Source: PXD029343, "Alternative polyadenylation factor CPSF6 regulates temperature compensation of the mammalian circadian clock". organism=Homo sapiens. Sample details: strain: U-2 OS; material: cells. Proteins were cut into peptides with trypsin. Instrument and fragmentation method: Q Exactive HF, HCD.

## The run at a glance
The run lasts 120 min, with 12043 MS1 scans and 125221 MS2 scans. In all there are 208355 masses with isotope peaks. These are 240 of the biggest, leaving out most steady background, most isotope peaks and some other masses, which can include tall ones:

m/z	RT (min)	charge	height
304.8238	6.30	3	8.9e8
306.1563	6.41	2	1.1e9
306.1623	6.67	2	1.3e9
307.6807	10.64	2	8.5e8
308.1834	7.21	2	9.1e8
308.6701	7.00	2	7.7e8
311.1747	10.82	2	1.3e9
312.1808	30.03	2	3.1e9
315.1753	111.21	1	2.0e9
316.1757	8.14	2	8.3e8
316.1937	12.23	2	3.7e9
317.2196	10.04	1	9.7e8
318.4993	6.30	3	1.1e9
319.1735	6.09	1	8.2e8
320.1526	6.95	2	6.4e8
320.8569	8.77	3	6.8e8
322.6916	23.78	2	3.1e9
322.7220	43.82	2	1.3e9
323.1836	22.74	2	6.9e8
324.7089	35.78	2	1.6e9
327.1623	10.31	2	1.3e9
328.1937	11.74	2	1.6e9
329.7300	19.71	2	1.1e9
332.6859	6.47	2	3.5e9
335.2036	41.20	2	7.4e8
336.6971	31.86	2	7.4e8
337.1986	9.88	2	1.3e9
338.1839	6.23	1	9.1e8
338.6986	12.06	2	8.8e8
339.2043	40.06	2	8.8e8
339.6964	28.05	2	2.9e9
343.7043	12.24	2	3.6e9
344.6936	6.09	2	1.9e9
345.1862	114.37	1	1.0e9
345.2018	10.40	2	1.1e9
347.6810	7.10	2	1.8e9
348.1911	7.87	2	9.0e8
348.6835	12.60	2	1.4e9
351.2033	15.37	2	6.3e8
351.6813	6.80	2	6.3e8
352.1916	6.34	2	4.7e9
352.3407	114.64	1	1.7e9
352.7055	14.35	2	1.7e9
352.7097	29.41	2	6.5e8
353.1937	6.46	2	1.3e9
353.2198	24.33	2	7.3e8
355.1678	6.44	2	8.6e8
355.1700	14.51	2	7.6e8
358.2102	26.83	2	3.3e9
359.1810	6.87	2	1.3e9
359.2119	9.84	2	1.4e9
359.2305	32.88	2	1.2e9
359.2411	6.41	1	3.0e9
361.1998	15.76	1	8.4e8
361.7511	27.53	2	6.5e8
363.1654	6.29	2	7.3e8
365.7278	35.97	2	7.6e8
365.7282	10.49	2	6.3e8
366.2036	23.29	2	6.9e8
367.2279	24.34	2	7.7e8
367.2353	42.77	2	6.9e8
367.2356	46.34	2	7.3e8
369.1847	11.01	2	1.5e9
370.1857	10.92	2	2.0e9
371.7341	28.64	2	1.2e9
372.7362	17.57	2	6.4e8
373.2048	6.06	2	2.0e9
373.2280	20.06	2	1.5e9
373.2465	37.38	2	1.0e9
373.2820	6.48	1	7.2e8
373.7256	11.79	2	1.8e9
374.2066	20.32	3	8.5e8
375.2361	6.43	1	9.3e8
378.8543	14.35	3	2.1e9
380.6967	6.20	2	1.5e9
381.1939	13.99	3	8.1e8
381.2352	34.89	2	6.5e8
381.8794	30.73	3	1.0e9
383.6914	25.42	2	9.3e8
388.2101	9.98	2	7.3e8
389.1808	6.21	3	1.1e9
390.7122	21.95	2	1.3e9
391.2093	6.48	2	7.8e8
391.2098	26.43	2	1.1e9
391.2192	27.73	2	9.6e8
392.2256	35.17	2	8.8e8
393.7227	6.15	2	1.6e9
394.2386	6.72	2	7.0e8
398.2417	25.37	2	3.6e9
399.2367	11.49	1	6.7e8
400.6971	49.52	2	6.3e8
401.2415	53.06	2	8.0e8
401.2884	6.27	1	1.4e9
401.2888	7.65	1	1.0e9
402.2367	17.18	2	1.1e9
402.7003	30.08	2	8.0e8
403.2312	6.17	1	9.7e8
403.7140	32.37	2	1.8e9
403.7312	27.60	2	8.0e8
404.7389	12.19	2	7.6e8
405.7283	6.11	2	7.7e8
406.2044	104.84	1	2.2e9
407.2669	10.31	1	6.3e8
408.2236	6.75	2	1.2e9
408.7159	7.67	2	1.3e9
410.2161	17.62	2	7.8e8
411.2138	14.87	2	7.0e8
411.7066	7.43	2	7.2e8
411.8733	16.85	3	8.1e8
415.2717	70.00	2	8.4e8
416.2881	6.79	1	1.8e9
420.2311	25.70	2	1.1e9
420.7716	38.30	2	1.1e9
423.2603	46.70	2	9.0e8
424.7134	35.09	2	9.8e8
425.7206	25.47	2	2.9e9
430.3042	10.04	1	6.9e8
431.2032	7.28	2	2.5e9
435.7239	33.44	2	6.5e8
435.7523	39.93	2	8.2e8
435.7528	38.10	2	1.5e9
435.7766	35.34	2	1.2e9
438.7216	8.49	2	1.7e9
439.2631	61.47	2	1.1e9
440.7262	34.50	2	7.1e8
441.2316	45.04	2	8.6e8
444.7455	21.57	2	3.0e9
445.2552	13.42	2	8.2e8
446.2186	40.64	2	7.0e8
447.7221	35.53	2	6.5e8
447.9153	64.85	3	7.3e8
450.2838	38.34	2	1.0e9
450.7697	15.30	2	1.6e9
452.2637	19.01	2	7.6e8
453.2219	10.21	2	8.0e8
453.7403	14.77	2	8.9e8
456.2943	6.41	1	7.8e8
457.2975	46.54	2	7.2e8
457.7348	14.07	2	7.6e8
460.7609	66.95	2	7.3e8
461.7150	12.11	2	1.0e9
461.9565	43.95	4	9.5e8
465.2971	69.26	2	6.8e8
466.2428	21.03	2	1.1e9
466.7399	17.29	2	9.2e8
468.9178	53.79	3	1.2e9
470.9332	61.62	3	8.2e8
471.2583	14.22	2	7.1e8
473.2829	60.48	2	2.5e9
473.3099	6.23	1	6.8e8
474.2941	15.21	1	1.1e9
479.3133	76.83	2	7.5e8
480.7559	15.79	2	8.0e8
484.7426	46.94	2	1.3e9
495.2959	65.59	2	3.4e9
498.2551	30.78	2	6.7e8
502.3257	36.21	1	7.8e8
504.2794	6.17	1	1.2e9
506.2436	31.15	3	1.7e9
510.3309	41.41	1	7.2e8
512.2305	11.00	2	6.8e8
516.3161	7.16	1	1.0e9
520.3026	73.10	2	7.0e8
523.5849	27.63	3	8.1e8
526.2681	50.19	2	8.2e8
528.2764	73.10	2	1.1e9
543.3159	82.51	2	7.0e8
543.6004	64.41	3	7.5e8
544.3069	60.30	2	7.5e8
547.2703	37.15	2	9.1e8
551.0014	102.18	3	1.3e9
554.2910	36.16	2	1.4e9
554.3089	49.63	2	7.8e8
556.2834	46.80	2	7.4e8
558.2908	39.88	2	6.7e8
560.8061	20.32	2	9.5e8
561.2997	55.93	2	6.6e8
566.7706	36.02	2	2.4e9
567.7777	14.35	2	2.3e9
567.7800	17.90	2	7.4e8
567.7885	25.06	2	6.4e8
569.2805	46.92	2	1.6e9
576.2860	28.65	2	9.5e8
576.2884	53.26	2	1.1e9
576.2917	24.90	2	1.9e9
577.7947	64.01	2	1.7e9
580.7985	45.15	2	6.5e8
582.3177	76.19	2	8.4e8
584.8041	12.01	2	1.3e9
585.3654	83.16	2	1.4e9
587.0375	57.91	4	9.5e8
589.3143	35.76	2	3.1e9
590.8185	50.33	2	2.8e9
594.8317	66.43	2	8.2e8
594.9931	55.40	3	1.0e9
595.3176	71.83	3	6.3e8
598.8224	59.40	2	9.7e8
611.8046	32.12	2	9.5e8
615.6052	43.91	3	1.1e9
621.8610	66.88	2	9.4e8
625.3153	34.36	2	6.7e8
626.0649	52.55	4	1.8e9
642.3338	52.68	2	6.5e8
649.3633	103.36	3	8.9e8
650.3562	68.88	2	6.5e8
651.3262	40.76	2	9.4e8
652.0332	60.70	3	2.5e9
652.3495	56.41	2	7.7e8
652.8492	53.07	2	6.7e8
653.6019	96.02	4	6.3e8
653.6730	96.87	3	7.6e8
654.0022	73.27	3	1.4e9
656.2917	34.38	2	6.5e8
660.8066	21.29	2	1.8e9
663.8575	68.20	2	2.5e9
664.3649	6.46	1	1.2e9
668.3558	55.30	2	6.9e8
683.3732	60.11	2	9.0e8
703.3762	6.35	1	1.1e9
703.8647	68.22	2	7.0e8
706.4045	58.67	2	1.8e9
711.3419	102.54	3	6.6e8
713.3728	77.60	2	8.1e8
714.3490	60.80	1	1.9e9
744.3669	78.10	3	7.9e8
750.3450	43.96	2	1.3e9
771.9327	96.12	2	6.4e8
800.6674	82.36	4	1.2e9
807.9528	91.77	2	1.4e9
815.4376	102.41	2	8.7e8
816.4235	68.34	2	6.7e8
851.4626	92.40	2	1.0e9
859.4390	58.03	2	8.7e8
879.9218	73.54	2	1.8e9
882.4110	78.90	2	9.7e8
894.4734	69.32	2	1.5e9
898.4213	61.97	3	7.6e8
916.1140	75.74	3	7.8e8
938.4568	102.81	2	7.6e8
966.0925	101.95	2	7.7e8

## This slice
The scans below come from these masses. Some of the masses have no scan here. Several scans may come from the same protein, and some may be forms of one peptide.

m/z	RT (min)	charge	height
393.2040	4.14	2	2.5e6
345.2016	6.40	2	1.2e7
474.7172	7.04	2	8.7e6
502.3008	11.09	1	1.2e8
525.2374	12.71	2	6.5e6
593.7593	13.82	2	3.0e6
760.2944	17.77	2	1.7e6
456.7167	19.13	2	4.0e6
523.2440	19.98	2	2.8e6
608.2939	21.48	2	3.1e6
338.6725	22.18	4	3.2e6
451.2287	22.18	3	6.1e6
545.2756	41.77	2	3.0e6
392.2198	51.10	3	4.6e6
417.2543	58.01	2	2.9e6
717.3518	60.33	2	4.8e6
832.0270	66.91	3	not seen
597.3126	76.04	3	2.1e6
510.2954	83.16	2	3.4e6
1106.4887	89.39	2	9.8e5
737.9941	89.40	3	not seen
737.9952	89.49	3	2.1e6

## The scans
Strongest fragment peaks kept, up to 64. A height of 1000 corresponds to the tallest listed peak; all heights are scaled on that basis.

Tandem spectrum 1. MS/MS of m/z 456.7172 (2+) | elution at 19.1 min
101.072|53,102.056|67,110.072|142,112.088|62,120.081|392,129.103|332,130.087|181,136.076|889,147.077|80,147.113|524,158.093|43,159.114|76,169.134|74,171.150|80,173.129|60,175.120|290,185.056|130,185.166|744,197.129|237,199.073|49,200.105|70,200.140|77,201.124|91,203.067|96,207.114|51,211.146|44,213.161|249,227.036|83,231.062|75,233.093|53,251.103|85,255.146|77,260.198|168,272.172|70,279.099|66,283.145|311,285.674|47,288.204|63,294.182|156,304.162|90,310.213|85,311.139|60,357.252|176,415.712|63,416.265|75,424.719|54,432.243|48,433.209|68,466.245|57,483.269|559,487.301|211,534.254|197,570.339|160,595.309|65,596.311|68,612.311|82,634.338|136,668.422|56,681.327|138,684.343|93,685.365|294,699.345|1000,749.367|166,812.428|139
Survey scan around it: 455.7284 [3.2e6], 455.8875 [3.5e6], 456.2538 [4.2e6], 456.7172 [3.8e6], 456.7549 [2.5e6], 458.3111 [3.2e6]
Fragment ions: 175.120 y1; 288.204 y2; 416.265 y3; 487.301 y4; 634.338 y5; 749.367 y6; 279.099 b2; 158.093 y1-NH3; 570.339 y5-CH4SO; 685.365 y6-CH4SO; 251.103 a2; 424.719 p-CH4SO^2; 101.072 Q immonium; 112.088 R-NH3 immonium; 136.076 Y immonium
Top hit: YDM(ox)AQLR
P(correct): 99%
Other possibilities: none found

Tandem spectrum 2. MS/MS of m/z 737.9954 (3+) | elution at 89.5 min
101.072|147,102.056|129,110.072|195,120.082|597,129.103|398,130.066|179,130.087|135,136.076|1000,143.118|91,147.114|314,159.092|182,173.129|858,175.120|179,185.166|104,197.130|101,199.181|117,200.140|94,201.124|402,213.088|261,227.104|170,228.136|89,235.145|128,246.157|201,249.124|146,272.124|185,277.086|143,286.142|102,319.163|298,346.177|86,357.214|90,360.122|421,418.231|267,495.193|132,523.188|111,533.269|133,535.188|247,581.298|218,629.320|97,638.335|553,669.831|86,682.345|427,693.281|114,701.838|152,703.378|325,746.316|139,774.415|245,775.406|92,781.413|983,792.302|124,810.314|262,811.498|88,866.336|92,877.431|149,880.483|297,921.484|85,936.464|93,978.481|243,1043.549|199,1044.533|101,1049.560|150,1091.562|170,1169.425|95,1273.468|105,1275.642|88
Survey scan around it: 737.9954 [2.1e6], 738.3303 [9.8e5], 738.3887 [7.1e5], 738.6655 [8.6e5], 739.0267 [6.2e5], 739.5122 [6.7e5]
Fragment ions: 147.114 y1; 319.163 y3; 418.231 y4; 581.298 y5; 682.345 y6; 781.413 y7; 880.483 y8; 1043.549 y9; 701.838 y12^2; 810.314 b6; 1169.425 b9; 129.103 y1-H2O; 130.087 y1-NH3; 535.188 b4-H2O; 746.316 b6-CH4SO; 792.302 b6-H2O; 102.056 a1; 249.124 a2; 173.129 internal-VT-CO; 201.124 internal-VT; 213.088 internal-PD; 272.124 internal-VGD; 277.086 internal-EM(ox); 360.122 internal-PDM(ox); 523.188 internal-PDM(ox)Y; 120.082 F immonium; 136.076 Y immonium; 159.092 W immonium
Top hit: EFEM(ox)WAPDM(ox)YVVTYVGDK
P(correct): 99%
Other possibilities: none found

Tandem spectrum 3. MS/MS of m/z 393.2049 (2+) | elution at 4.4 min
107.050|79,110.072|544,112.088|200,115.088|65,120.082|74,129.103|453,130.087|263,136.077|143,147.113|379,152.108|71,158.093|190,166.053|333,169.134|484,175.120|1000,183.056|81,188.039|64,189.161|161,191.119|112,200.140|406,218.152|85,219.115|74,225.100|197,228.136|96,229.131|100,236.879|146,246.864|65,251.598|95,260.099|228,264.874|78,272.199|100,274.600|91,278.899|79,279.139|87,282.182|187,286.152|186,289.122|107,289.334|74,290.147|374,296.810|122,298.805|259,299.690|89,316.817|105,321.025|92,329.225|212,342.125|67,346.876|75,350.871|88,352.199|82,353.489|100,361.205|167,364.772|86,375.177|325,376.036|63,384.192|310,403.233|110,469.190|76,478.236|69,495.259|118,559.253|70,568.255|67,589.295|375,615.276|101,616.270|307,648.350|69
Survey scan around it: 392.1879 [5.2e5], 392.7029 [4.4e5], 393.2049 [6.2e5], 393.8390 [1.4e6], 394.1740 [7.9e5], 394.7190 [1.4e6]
Fragment ions: 147.113 y1; 218.152 y2; 648.350 y6; 225.100 b2; 469.190 b4; 568.255 b5; 129.103 y1-H2O; 130.087 y1-NH3; 200.140 y2-H2O; 361.205 p-CH4SO^2; 384.192 p-H2O^2; 110.072 H immonium
Top hit: HSPM(ox)VAK
P(correct): 99%
Other possibilities: none found

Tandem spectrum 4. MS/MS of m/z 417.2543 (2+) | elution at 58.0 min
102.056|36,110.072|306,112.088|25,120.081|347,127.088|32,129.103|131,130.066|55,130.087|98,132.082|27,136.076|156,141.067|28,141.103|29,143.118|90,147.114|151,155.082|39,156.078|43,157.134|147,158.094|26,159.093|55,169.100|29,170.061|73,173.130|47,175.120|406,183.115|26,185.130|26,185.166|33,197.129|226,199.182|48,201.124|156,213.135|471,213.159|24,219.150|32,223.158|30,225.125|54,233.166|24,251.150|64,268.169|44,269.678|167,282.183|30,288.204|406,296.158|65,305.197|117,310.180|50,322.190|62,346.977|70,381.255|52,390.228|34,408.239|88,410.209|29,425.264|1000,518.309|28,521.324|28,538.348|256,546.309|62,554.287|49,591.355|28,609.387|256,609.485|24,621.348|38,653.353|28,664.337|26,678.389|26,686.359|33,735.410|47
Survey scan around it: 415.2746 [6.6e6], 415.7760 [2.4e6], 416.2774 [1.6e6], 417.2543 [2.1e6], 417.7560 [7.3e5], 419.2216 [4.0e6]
Fragment ions: 175.120 y1; 288.204 y2; 425.264 y3; 538.348 y4; 269.678 y4^2; 609.387 y5; 305.197 y5^2; 225.125 b2; 296.158 b3; 546.309 b5; 158.094 y1-NH3; 408.239 y3-NH3; 521.324 y4-NH3; 197.129 a2; 268.169 a3; 518.309 a5; 157.134 internal-LA-CO; 185.130 internal-LA; 223.158 internal-IH-CO; 251.150 internal-IH; 322.190 internal-AIH; 110.072 H immonium; 112.088 R-NH3 immonium
Top hit: (pyro)-QLAIHLR
P(correct): 99%
Other possibilities: none found

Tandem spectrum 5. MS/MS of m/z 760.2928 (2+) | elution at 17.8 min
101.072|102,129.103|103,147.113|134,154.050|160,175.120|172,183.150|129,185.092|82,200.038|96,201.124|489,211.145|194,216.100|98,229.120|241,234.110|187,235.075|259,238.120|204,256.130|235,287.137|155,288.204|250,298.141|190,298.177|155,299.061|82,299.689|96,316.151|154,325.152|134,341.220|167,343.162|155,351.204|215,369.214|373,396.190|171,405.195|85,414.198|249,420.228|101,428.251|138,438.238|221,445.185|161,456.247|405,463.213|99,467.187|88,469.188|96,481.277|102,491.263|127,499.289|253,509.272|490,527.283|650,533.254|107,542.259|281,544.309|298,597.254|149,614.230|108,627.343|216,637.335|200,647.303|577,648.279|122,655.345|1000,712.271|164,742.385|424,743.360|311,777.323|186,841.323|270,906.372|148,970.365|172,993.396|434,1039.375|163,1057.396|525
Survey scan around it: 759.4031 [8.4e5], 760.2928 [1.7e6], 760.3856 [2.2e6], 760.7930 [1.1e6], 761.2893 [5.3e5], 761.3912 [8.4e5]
Fragment ions: 175.120 y1; 469.188 y3; 597.254 y4; 712.271 y5; 841.323 y6; 970.365 y7; 1057.396 y8; 229.120 b2; 316.151 b3; 1039.375 y8-H2O; 298.141 b3-H2O; 201.124 a2; 101.072 Q immonium
Top hit: DLSM(ox)SEEDQMM(diox)R
P(correct): 45%
Other possibilities: DLSM(ox)SEEDQM(diox)MR, 45%
Too few site-determining ions to place the modification firmly.

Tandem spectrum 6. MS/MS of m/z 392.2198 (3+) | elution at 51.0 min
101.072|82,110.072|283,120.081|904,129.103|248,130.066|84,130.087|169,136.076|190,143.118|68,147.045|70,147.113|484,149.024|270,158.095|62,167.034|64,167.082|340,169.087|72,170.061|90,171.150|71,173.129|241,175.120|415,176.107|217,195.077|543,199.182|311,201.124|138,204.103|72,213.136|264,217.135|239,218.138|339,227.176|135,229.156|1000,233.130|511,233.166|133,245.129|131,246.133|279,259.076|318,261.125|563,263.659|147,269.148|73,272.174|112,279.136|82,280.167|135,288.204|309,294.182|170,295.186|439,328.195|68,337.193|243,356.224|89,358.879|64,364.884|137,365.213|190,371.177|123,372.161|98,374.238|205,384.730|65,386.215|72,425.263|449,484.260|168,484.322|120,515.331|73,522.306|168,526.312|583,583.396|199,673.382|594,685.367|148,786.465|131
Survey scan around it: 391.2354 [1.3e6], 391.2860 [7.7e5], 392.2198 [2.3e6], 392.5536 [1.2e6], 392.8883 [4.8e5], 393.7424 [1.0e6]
Fragment ions: 175.120 y1; 288.204 y2; 425.263 y3; 213.136 y3^2; 526.312 y4; 263.659 y4^2; 673.382 y5; 337.193 y5^2; 786.465 y6; 158.095 y1-NH3; 384.730 y6-H2O^2; 259.076 b2-NH3; 371.177 b3-H2O; 372.161 b3-NH3; 484.260 b4-H2O; 101.072 a1; 386.215 p-H2O^3; 110.072 H immonium; 120.081 F immonium
Top hit: QM(ox)LLFTHIR
P(correct): 99%
Other possibilities: none found

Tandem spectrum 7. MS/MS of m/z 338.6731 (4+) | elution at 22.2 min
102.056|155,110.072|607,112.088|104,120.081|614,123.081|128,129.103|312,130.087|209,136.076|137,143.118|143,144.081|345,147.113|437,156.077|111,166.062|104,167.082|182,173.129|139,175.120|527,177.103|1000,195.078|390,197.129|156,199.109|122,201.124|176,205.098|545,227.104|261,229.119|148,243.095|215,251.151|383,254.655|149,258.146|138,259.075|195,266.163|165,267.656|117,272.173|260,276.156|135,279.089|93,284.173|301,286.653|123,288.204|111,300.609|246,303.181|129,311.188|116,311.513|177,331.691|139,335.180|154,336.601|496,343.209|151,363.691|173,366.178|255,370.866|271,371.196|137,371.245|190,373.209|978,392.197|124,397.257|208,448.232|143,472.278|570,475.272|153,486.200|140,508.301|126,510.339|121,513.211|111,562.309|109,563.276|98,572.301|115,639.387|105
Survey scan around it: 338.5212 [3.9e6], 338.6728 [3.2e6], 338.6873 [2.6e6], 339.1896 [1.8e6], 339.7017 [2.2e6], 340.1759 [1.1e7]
Fragment ions: 175.120 y1; 288.204 y2; 572.301 y4; 286.653 y4^2; 335.180 y5^2; 363.691 y6^2; 251.151 b2; 366.178 b3; 513.211 b4; 508.301 y4-CH4SO; 254.655 y4-CH4SO^2; 303.181 y5-CH4SO^2; 331.691 y6-CH4SO^2; 110.072 H immonium; 112.088 R-NH3 immonium
Top hit: LHDM(ox)LGPHM(ox)LR
P(correct): 99%
Other possibilities: none found

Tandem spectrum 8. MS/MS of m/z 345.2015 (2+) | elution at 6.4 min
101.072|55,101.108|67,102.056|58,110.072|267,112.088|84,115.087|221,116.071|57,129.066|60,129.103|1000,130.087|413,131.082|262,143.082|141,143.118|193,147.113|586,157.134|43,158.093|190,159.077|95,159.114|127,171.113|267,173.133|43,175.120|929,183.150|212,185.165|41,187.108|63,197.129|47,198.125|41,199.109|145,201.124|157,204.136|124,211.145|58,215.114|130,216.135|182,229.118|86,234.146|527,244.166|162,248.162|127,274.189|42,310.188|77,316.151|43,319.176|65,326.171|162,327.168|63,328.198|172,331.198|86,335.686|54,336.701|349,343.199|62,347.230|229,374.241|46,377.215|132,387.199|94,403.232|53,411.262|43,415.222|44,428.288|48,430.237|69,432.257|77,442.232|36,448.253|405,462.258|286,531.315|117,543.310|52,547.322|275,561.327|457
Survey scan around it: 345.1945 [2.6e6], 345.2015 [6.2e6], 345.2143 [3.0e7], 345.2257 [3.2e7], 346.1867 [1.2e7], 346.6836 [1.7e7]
Fragment ions: 175.120 y1; 377.215 y3; 448.253 y4; 547.322 y5; 143.082 b2; 158.093 y1-NH3; 115.087 a2; 343.199 internal-AVAT; 112.088 R-NH3 immonium
Top hit: AAVATTR
P(correct): 95%
Other possibilities: none found

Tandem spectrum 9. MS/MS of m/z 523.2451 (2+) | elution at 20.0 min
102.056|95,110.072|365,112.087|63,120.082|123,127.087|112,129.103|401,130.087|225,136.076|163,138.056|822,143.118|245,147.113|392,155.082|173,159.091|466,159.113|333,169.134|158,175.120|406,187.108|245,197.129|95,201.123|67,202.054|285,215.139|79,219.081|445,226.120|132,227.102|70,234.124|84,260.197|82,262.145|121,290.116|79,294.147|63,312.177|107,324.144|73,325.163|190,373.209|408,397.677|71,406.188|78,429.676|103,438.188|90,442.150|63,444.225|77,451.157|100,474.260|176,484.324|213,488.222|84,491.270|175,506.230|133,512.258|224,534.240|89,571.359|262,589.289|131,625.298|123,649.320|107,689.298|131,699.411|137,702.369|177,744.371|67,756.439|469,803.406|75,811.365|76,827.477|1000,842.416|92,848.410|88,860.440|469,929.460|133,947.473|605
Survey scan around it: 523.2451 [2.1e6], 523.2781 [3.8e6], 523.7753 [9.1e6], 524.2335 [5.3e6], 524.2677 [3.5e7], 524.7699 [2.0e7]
Fragment ions: 147.113 y1; 294.147 y2; 689.298 y5; 438.188 y6^2; 129.103 y1-H2O; 130.087 y1-NH3; 625.298 y5-CH4SO; 406.188 y6-CH4SO^2; 429.676 y6-NH3^2; 143.118 a2; 102.056 E immonium; 110.072 H immonium; 159.091 W immonium
Top hit: GLWHEEM(ox)K
P(correct): 99%
Other possibilities: none found

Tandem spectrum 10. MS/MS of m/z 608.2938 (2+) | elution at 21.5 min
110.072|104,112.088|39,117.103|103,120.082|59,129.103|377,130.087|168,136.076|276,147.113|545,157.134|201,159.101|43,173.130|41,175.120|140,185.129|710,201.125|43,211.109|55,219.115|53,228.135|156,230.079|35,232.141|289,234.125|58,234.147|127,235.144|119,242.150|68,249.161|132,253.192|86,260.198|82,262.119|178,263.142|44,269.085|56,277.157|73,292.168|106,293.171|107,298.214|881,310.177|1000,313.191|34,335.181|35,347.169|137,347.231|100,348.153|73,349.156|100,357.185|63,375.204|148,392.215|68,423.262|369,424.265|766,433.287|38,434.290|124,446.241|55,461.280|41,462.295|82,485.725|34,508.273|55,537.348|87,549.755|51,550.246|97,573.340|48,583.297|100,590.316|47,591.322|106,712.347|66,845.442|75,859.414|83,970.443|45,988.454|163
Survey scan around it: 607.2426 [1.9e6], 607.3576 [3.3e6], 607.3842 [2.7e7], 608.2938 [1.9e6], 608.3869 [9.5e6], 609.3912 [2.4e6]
Fragment ions: 175.120 y1; 232.141 y2; 347.169 y3; 446.241 y4; 583.297 y5; 712.347 y6; 859.414 y7; 988.454 y8; 228.135 b2; 970.443 y8-H2O; 485.725 y8-H2O^2; 549.755 y9-H2O^2; 550.246 y9-NH3^2; 211.109 b2-NH3; 110.072 H immonium; 112.088 R-NH3 immonium; 120.082 F immonium
Top hit: VQEFEHVN(deam)GR
P(correct): 99%
Other possibilities: none found

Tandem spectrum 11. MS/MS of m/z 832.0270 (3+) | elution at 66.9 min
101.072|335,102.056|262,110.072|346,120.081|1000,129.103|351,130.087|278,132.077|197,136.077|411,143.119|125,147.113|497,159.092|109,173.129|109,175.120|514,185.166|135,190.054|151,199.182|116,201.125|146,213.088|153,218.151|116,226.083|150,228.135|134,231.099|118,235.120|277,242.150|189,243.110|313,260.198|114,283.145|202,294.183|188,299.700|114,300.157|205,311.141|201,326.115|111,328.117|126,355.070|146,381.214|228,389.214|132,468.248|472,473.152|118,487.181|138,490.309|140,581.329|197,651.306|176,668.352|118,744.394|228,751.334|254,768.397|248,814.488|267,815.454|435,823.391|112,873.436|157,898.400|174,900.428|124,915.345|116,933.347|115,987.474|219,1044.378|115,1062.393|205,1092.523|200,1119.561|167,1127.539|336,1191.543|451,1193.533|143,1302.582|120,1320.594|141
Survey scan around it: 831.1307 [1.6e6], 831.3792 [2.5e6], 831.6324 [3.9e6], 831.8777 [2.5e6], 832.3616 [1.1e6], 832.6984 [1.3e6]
Fragment ions: 147.113 y1; 294.183 y2; 381.214 y3; 468.248 y4; 581.329 y5; 744.394 y6; 873.436 y7; 987.474 y8; 1191.543 y10; 243.110 b2; 487.181 b4; 933.347 b8; 1062.393 b9; 129.103 y1-H2O; 130.087 y1-NH3; 1127.539 y10-CH4SO; 1302.582 y11-NH3; 651.306 y11-H2O^2; 226.083 b2-NH3; 915.345 b8-H2O; 1044.378 b9-H2O; 173.129 internal-LS-CO; 201.125 internal-LS; 213.088 internal-ET-H2O; 231.099 internal-ET; 242.150 internal-LQ; 101.072 Q immonium; 102.056 E immonium; 120.081 F immonium; 136.077 Y immonium
Top hit: NQDETEDTELQGM(ox)NEYLSSFK
P(correct): 99%
Other possibilities: none found

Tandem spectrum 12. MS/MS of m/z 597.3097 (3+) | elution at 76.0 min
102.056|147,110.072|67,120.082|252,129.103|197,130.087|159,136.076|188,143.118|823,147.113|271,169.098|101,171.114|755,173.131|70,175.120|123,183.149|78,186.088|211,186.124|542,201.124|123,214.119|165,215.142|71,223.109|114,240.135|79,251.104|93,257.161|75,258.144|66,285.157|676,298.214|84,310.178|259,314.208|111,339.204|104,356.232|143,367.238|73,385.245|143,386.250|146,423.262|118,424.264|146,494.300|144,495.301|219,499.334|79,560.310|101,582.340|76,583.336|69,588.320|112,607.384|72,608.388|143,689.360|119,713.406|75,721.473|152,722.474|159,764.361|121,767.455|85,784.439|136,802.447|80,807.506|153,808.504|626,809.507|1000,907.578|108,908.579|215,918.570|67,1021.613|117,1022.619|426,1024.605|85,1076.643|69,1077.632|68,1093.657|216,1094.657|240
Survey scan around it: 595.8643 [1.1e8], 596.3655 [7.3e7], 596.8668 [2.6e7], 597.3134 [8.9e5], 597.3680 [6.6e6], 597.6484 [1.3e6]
Fragment ions: 147.113 y1; 560.310 y5; 764.361 y7; 495.301 b5; 713.406 b7; 784.439 b8; 129.103 y1-H2O; 130.087 y1-NH3; 257.161 y2-H2O; 258.144 y2-NH3; 102.056 E immonium; 120.082 F immonium
Top hit: VPLQGFAALEGM(ox)N(deam)GIQK
P(correct): 70%
Other possibilities: none found

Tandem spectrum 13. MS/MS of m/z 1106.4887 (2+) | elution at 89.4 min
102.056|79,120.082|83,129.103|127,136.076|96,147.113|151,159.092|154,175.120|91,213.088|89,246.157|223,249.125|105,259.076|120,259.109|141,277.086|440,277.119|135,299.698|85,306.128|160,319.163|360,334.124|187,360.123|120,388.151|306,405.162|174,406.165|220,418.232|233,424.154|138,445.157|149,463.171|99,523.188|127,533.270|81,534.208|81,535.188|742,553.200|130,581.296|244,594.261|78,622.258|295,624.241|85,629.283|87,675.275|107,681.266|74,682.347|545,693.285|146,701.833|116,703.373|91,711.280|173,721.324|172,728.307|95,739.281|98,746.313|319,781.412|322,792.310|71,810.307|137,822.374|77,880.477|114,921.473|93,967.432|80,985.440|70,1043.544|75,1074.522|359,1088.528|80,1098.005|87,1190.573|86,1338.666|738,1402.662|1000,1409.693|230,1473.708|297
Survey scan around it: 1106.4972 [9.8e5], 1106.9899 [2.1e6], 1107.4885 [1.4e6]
The same neutral mass as scan 2, in a different charge state and at about the same time. Shared peaks include that scan's y3, y4, y5, y6, y7, y8, y9 and y12^2.
Fragment ions: 147.113 y1; 319.163 y3; 418.232 y4; 581.296 y5; 682.347 y6; 781.412 y7; 880.477 y8; 1043.544 y9; 1190.573 y10; 1402.662 y12; 701.833 y12^2; 1473.708 y13; 277.119 b2; 406.165 b3; 553.200 b4; 739.281 b5; 810.307 b6; 129.103 y1-H2O; 1338.666 y12-CH4SO; 1409.693 y13-CH4SO; 259.109 b2-H2O; 388.151 b3-H2O; 535.188 b4-H2O; 675.275 b5-CH4SO; 746.313 b6-CH4SO; 792.310 b6-H2O; 102.056 a1; 249.125 a2; 711.280 a5; 213.088 internal-PD; 259.076 internal-EM(ox)-H2O; 277.086 internal-EM(ox); 306.128 internal-M(ox)W-CO; 334.124 internal-M(ox)W; 360.123 internal-PDM(ox); 405.162 internal-M(ox)WA; 424.154 internal-FEM(ox); 523.188 internal-PDM(ox)Y; 534.208 internal-EM(ox)WA; 622.258 internal-PDM(ox)YV; 721.324 internal-PDM(ox)YVV; 120.082 F immonium; 136.076 Y immonium; 159.092 W immonium
Top hit: EFEM(ox)WAPDM(ox)YVVTYVGDK
P(correct): 99%
Other possibilities: none found

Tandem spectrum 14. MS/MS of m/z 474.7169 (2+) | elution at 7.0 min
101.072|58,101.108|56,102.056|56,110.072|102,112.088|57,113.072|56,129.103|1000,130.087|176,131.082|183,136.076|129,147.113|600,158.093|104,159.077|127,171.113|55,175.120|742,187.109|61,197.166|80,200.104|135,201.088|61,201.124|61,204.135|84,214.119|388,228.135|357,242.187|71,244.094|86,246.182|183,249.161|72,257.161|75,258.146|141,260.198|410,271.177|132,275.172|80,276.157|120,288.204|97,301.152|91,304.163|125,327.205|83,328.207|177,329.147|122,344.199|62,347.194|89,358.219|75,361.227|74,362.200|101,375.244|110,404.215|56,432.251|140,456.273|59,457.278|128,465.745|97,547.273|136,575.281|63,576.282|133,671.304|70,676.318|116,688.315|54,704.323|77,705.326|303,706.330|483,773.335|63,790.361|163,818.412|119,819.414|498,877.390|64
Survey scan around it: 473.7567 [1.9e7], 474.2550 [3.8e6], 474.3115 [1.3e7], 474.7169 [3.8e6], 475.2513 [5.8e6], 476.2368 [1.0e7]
Fragment ions: 147.113 y1; 260.198 y2; 432.251 y4; 547.273 y5; 676.318 y6; 790.361 y7; 877.390 y8; 159.077 b2; 129.103 y1-H2O; 130.087 y1-NH3; 242.187 y2-H2O; 773.335 y7-NH3; 131.082 a2; 101.108 K immonium; 102.056 E immonium
Top hit: ASNEDGDIK
P(correct): 99%
Other possibilities: none found

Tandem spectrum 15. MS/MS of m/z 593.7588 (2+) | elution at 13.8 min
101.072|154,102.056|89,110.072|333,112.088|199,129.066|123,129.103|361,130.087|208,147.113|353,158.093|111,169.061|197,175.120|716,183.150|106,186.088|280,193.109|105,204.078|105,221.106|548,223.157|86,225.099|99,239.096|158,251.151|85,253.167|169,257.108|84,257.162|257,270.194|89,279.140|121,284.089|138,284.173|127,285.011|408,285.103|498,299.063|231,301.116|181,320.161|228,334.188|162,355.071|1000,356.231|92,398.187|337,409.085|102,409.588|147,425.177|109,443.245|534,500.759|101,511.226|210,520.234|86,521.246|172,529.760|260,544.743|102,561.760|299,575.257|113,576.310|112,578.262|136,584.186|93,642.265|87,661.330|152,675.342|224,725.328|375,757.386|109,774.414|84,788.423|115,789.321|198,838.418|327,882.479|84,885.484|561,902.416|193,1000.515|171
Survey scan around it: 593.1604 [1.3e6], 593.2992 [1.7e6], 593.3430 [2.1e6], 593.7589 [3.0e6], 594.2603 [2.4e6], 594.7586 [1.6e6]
Fragment ions: 147.113 y1; 642.265 y5; 902.416 y7; 285.103 b2; 398.187 b3; 129.103 y1-H2O; 130.087 y1-NH3; 221.106 b2-CH4SO; 334.188 b3-CH4SO; 257.108 a2; 561.760 p-CH4SO^2; 110.072 H immonium
Top hit: M(ox)HIFSM(diox)NMK
P(correct): 55%
Other possibilities: M(ox)HIFSMNM(diox)K, 30%
Too few site-determining ions to place the modification firmly.

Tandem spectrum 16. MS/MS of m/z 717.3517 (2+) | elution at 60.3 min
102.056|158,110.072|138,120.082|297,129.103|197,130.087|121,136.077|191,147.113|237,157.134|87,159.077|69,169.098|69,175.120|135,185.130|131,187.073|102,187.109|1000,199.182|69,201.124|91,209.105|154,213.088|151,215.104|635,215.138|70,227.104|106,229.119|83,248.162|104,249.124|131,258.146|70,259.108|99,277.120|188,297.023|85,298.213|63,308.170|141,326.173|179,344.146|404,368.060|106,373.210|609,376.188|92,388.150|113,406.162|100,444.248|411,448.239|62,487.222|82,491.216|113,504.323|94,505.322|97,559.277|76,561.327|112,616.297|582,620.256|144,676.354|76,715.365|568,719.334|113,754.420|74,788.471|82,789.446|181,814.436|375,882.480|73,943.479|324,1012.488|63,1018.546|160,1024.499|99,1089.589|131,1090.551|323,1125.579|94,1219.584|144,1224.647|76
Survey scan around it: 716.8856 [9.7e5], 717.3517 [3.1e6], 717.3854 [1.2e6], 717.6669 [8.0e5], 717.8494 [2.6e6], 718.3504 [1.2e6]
Fragment ions: 147.113 y1; 373.210 y3; 444.248 y4; 559.277 y5; 616.297 y6; 715.365 y7; 814.436 y8; 943.479 y9; 1090.551 y10; 1219.584 y11; 215.104 b2; 344.146 b3; 491.216 b4; 620.256 b5; 719.334 b6; 129.103 y1-H2O; 130.087 y1-NH3; 258.146 y2-H2O; 187.109 a2; 159.077 internal-DA-CO; 169.098 internal-AP; 187.073 internal-DA; 201.124 internal-VE-CO; 227.104 internal-PE; 229.119 internal-VE; 249.124 internal-EF-CO; 259.108 internal-EF-H2O; 277.120 internal-EF; 376.188 internal-VEF; 388.150 internal-EFE-H2O; 406.162 internal-EFE; 102.056 E immonium; 120.082 F immonium
Top hit: DVEFEVVGDAPEK
P(correct): 99%
Other possibilities: none found
Another precursor seems to contribute: ETLATQLDLAETK (2+, m/z 716.88): 248.162 y2; 448.239 y4; 561.327 y5; 676.354 y6; 1018.546 y9; 1089.589 y10

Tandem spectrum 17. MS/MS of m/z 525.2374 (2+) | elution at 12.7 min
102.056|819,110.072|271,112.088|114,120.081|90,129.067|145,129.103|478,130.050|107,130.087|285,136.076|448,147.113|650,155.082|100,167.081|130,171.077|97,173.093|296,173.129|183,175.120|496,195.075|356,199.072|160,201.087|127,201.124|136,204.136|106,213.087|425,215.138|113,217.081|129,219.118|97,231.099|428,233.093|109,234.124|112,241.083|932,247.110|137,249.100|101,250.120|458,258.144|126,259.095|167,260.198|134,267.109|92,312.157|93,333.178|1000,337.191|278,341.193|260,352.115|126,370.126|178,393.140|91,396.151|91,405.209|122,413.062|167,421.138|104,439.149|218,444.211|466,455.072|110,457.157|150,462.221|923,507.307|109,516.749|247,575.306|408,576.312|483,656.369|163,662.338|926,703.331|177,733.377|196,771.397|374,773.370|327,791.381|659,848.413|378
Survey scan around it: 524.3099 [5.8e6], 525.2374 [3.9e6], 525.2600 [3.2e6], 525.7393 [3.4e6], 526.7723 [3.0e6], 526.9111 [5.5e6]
Fragment ions: 147.113 y1; 333.178 y3; 462.221 y4; 575.306 y5; 662.338 y6; 791.381 y7; 259.095 b2; 129.103 y1-H2O; 130.087 y1-NH3; 258.144 y2-H2O; 444.211 y4-H2O; 773.370 y7-H2O; 241.083 b2-H2O; 370.126 b3-H2O; 457.157 b4-H2O; 102.056 a1; 231.099 a2; 173.129 internal-SI-CO; 199.072 internal-ES-H2O; 201.124 internal-SI; 217.081 internal-ES
Top hit: EEESIEGEK
P(correct): 99%
Other possibilities: none found

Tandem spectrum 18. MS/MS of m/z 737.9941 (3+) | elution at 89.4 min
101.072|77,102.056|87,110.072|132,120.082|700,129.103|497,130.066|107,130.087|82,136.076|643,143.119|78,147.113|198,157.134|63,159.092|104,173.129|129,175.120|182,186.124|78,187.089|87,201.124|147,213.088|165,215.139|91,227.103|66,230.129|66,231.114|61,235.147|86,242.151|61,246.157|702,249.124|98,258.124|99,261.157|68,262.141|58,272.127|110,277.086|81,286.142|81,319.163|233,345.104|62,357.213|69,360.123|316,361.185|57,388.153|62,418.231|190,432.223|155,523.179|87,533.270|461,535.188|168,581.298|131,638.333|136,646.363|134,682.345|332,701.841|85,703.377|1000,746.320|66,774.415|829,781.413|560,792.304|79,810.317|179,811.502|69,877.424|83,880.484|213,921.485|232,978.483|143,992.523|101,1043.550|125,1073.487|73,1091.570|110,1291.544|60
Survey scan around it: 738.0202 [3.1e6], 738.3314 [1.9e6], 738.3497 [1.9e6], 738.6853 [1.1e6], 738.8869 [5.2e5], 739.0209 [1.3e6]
The same neutral mass as scan 13, in a different charge state and at about the same time. Recurring here: scan 13's y3, y4, y5, y6, y7, y8, y9 and y12^2.
Fragment ions: 147.113 y1; 262.141 y2; 319.163 y3; 418.231 y4; 581.298 y5; 682.345 y6; 781.413 y7; 880.484 y8; 1043.550 y9; 701.841 y12^2; 810.317 b6; 129.103 y1-H2O; 130.087 y1-NH3; 388.153 b3-H2O; 535.188 b4-H2O; 746.320 b6-CH4SO; 792.304 b6-H2O; 102.056 a1; 249.124 a2; 272.127 internal-VGD; 360.123 internal-PDM(ox); 120.082 F immonium; 136.076 Y immonium; 159.092 W immonium
Top hit: EFEM(ox)WAPDM(ox)YVVTYVGDK
P(correct): 99%
Other possibilities: none found

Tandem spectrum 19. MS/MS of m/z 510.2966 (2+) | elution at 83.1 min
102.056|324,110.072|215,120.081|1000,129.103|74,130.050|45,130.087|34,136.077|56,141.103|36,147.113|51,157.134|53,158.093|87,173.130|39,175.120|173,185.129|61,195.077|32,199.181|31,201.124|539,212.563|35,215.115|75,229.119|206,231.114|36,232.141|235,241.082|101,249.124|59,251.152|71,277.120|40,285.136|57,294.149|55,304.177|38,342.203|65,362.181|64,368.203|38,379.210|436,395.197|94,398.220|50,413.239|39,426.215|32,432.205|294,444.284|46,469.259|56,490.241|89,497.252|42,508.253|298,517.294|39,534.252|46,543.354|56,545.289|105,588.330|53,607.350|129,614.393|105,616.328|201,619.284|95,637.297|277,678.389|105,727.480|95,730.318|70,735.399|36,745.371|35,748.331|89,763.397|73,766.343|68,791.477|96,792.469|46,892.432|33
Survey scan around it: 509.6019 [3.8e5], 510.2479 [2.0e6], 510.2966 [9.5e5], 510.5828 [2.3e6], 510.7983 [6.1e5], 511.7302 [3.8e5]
Fragment ions: 147.113 y1; 294.149 y2; 395.197 y3; 607.350 y5; 304.177 y5^2; 678.389 y6; 791.477 y7; 229.119 b2; 342.203 b3; 413.239 b4; 129.103 y1-H2O; 130.087 y1-NH3; 277.120 y2-NH3; 444.284 y4-CH4SO; 543.354 y5-CH4SO; 614.393 y6-CH4SO; 201.124 a2
Top hit: DILAVLTM(ox)K
P(correct): 99%
Other possibilities: none found
Another precursor seems to contribute: FFHLAFEEEFGR (3+, m/z 510.25): 175.120 y1; 232.141 y2; 379.210 y3; 432.205 b3; 508.253 y4; 545.289 b4; 616.328 b5; 637.297 y5; 763.397 b6; 766.343 y6; 892.432 b7

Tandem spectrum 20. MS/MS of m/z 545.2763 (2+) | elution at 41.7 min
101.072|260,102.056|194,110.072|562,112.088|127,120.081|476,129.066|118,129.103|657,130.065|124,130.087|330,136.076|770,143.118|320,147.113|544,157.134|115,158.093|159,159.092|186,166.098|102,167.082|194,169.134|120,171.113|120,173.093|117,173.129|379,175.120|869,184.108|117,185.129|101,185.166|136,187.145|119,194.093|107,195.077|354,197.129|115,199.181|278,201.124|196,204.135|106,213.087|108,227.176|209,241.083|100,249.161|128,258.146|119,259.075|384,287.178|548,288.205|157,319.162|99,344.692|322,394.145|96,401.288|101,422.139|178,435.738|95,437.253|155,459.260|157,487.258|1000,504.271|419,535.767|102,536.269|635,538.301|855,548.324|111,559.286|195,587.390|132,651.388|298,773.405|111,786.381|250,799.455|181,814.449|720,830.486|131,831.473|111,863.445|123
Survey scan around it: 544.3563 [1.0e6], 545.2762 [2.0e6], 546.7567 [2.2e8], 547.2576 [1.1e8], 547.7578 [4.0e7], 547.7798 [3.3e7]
Fragment ions: 175.120 y1; 437.253 y3; 538.301 y4; 651.388 y5; 814.449 y6; 158.093 y1-NH3; 259.075 b2-NH3; 422.139 b3-NH3; 101.072 a1; 536.269 p-H2O^2; 112.088 R-NH3 immonium; 136.076 Y immonium
Top hit: QM(ox)YITYVR
P(correct): 99%
Other possibilities: none found

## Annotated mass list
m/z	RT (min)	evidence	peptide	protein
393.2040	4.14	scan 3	HSPM(ox)VAK	RRM1
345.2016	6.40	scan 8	AAVATTR	NOC2L
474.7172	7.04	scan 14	ASNEDGDIK	UBA2
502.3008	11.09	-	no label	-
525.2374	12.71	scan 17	EEESIEGEK	CHD4
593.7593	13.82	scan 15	M(ox)HIFSM(diox)NMK (site uncertain)	UBA2
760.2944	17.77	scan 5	DLSM(ox)SEEDQMM(diox)R (site uncertain)	HUWE1
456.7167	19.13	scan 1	YDM(ox)AQLR	METTL2B (or a close relative)
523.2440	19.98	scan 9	GLWHEEM(ox)K	RRM1
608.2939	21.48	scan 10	VQEFEHVN(deam)GR	CHD4
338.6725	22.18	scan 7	LHDM(ox)LGPHM(ox)LR	CHD4
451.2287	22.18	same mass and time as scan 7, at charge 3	LHDM(ox)LGPHM(ox)LR	CHD4
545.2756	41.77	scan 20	QM(ox)YITYVR	NOC2L
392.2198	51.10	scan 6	QM(ox)LLFTHIR	HUWE1
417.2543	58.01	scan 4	(pyro)-QLAIHLR	NOC2L
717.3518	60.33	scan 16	DVEFEVVGDAPEK	UBA2
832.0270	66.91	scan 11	NQDETEDTELQGM(ox)NEYLSSFK	CHD4
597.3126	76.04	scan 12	VPLQGFAALEGM(ox)N(deam)GIQK (uncertain)	HUWE1, if the peptide is right
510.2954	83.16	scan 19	DILAVLTM(ox)K	HSPA14
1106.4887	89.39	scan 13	EFEM(ox)WAPDM(ox)YVVTYVGDK	CHD4
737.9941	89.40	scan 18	EFEM(ox)WAPDM(ox)YVVTYVGDK	CHD4
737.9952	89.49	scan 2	EFEM(ox)WAPDM(ox)YVVTYVGDK	CHD4

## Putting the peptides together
- Scans 2, 7, 10, 11, 13, 17 and 18: 5 peptides of Chromodomain-helicase-DNA-binding protein 4 (CHD4, Q14839). These scans cover residues 793-810, 946-956, 1261-1281, 1506-1515 and 1573-1581 of its 1912 residues.
- Scans 3 and 9: 2 peptides of Ribonucleoside-diphosphate reductase large subunit (RRM1, P23921). These scans cover residues 112-118 and 649-656 of its 792 residues.
- Scans 4, 8 and 20: 3 peptides of Nucleolar complex protein 2 homolog (NOC2L, Q9Y3T9). These scans cover residues 179-185, 335-342 and 383-389 of its 749 residues.
- Scans 5 and 6: 2 peptides of E3 ubiquitin-protein ligase HUWE1 (HUWE1, Q7Z6Z7). These scans cover residues 254-262 and 1366-1377 of its 4374 residues. Scan 12 may belong here too.
- Scans 14, 15 and 16: 3 peptides of SUMO-activating enzyme subunit 2 (UBA2, Q9UBT2). These scans cover residues 228-236, 363-371 and 541-553 of its 640 residues.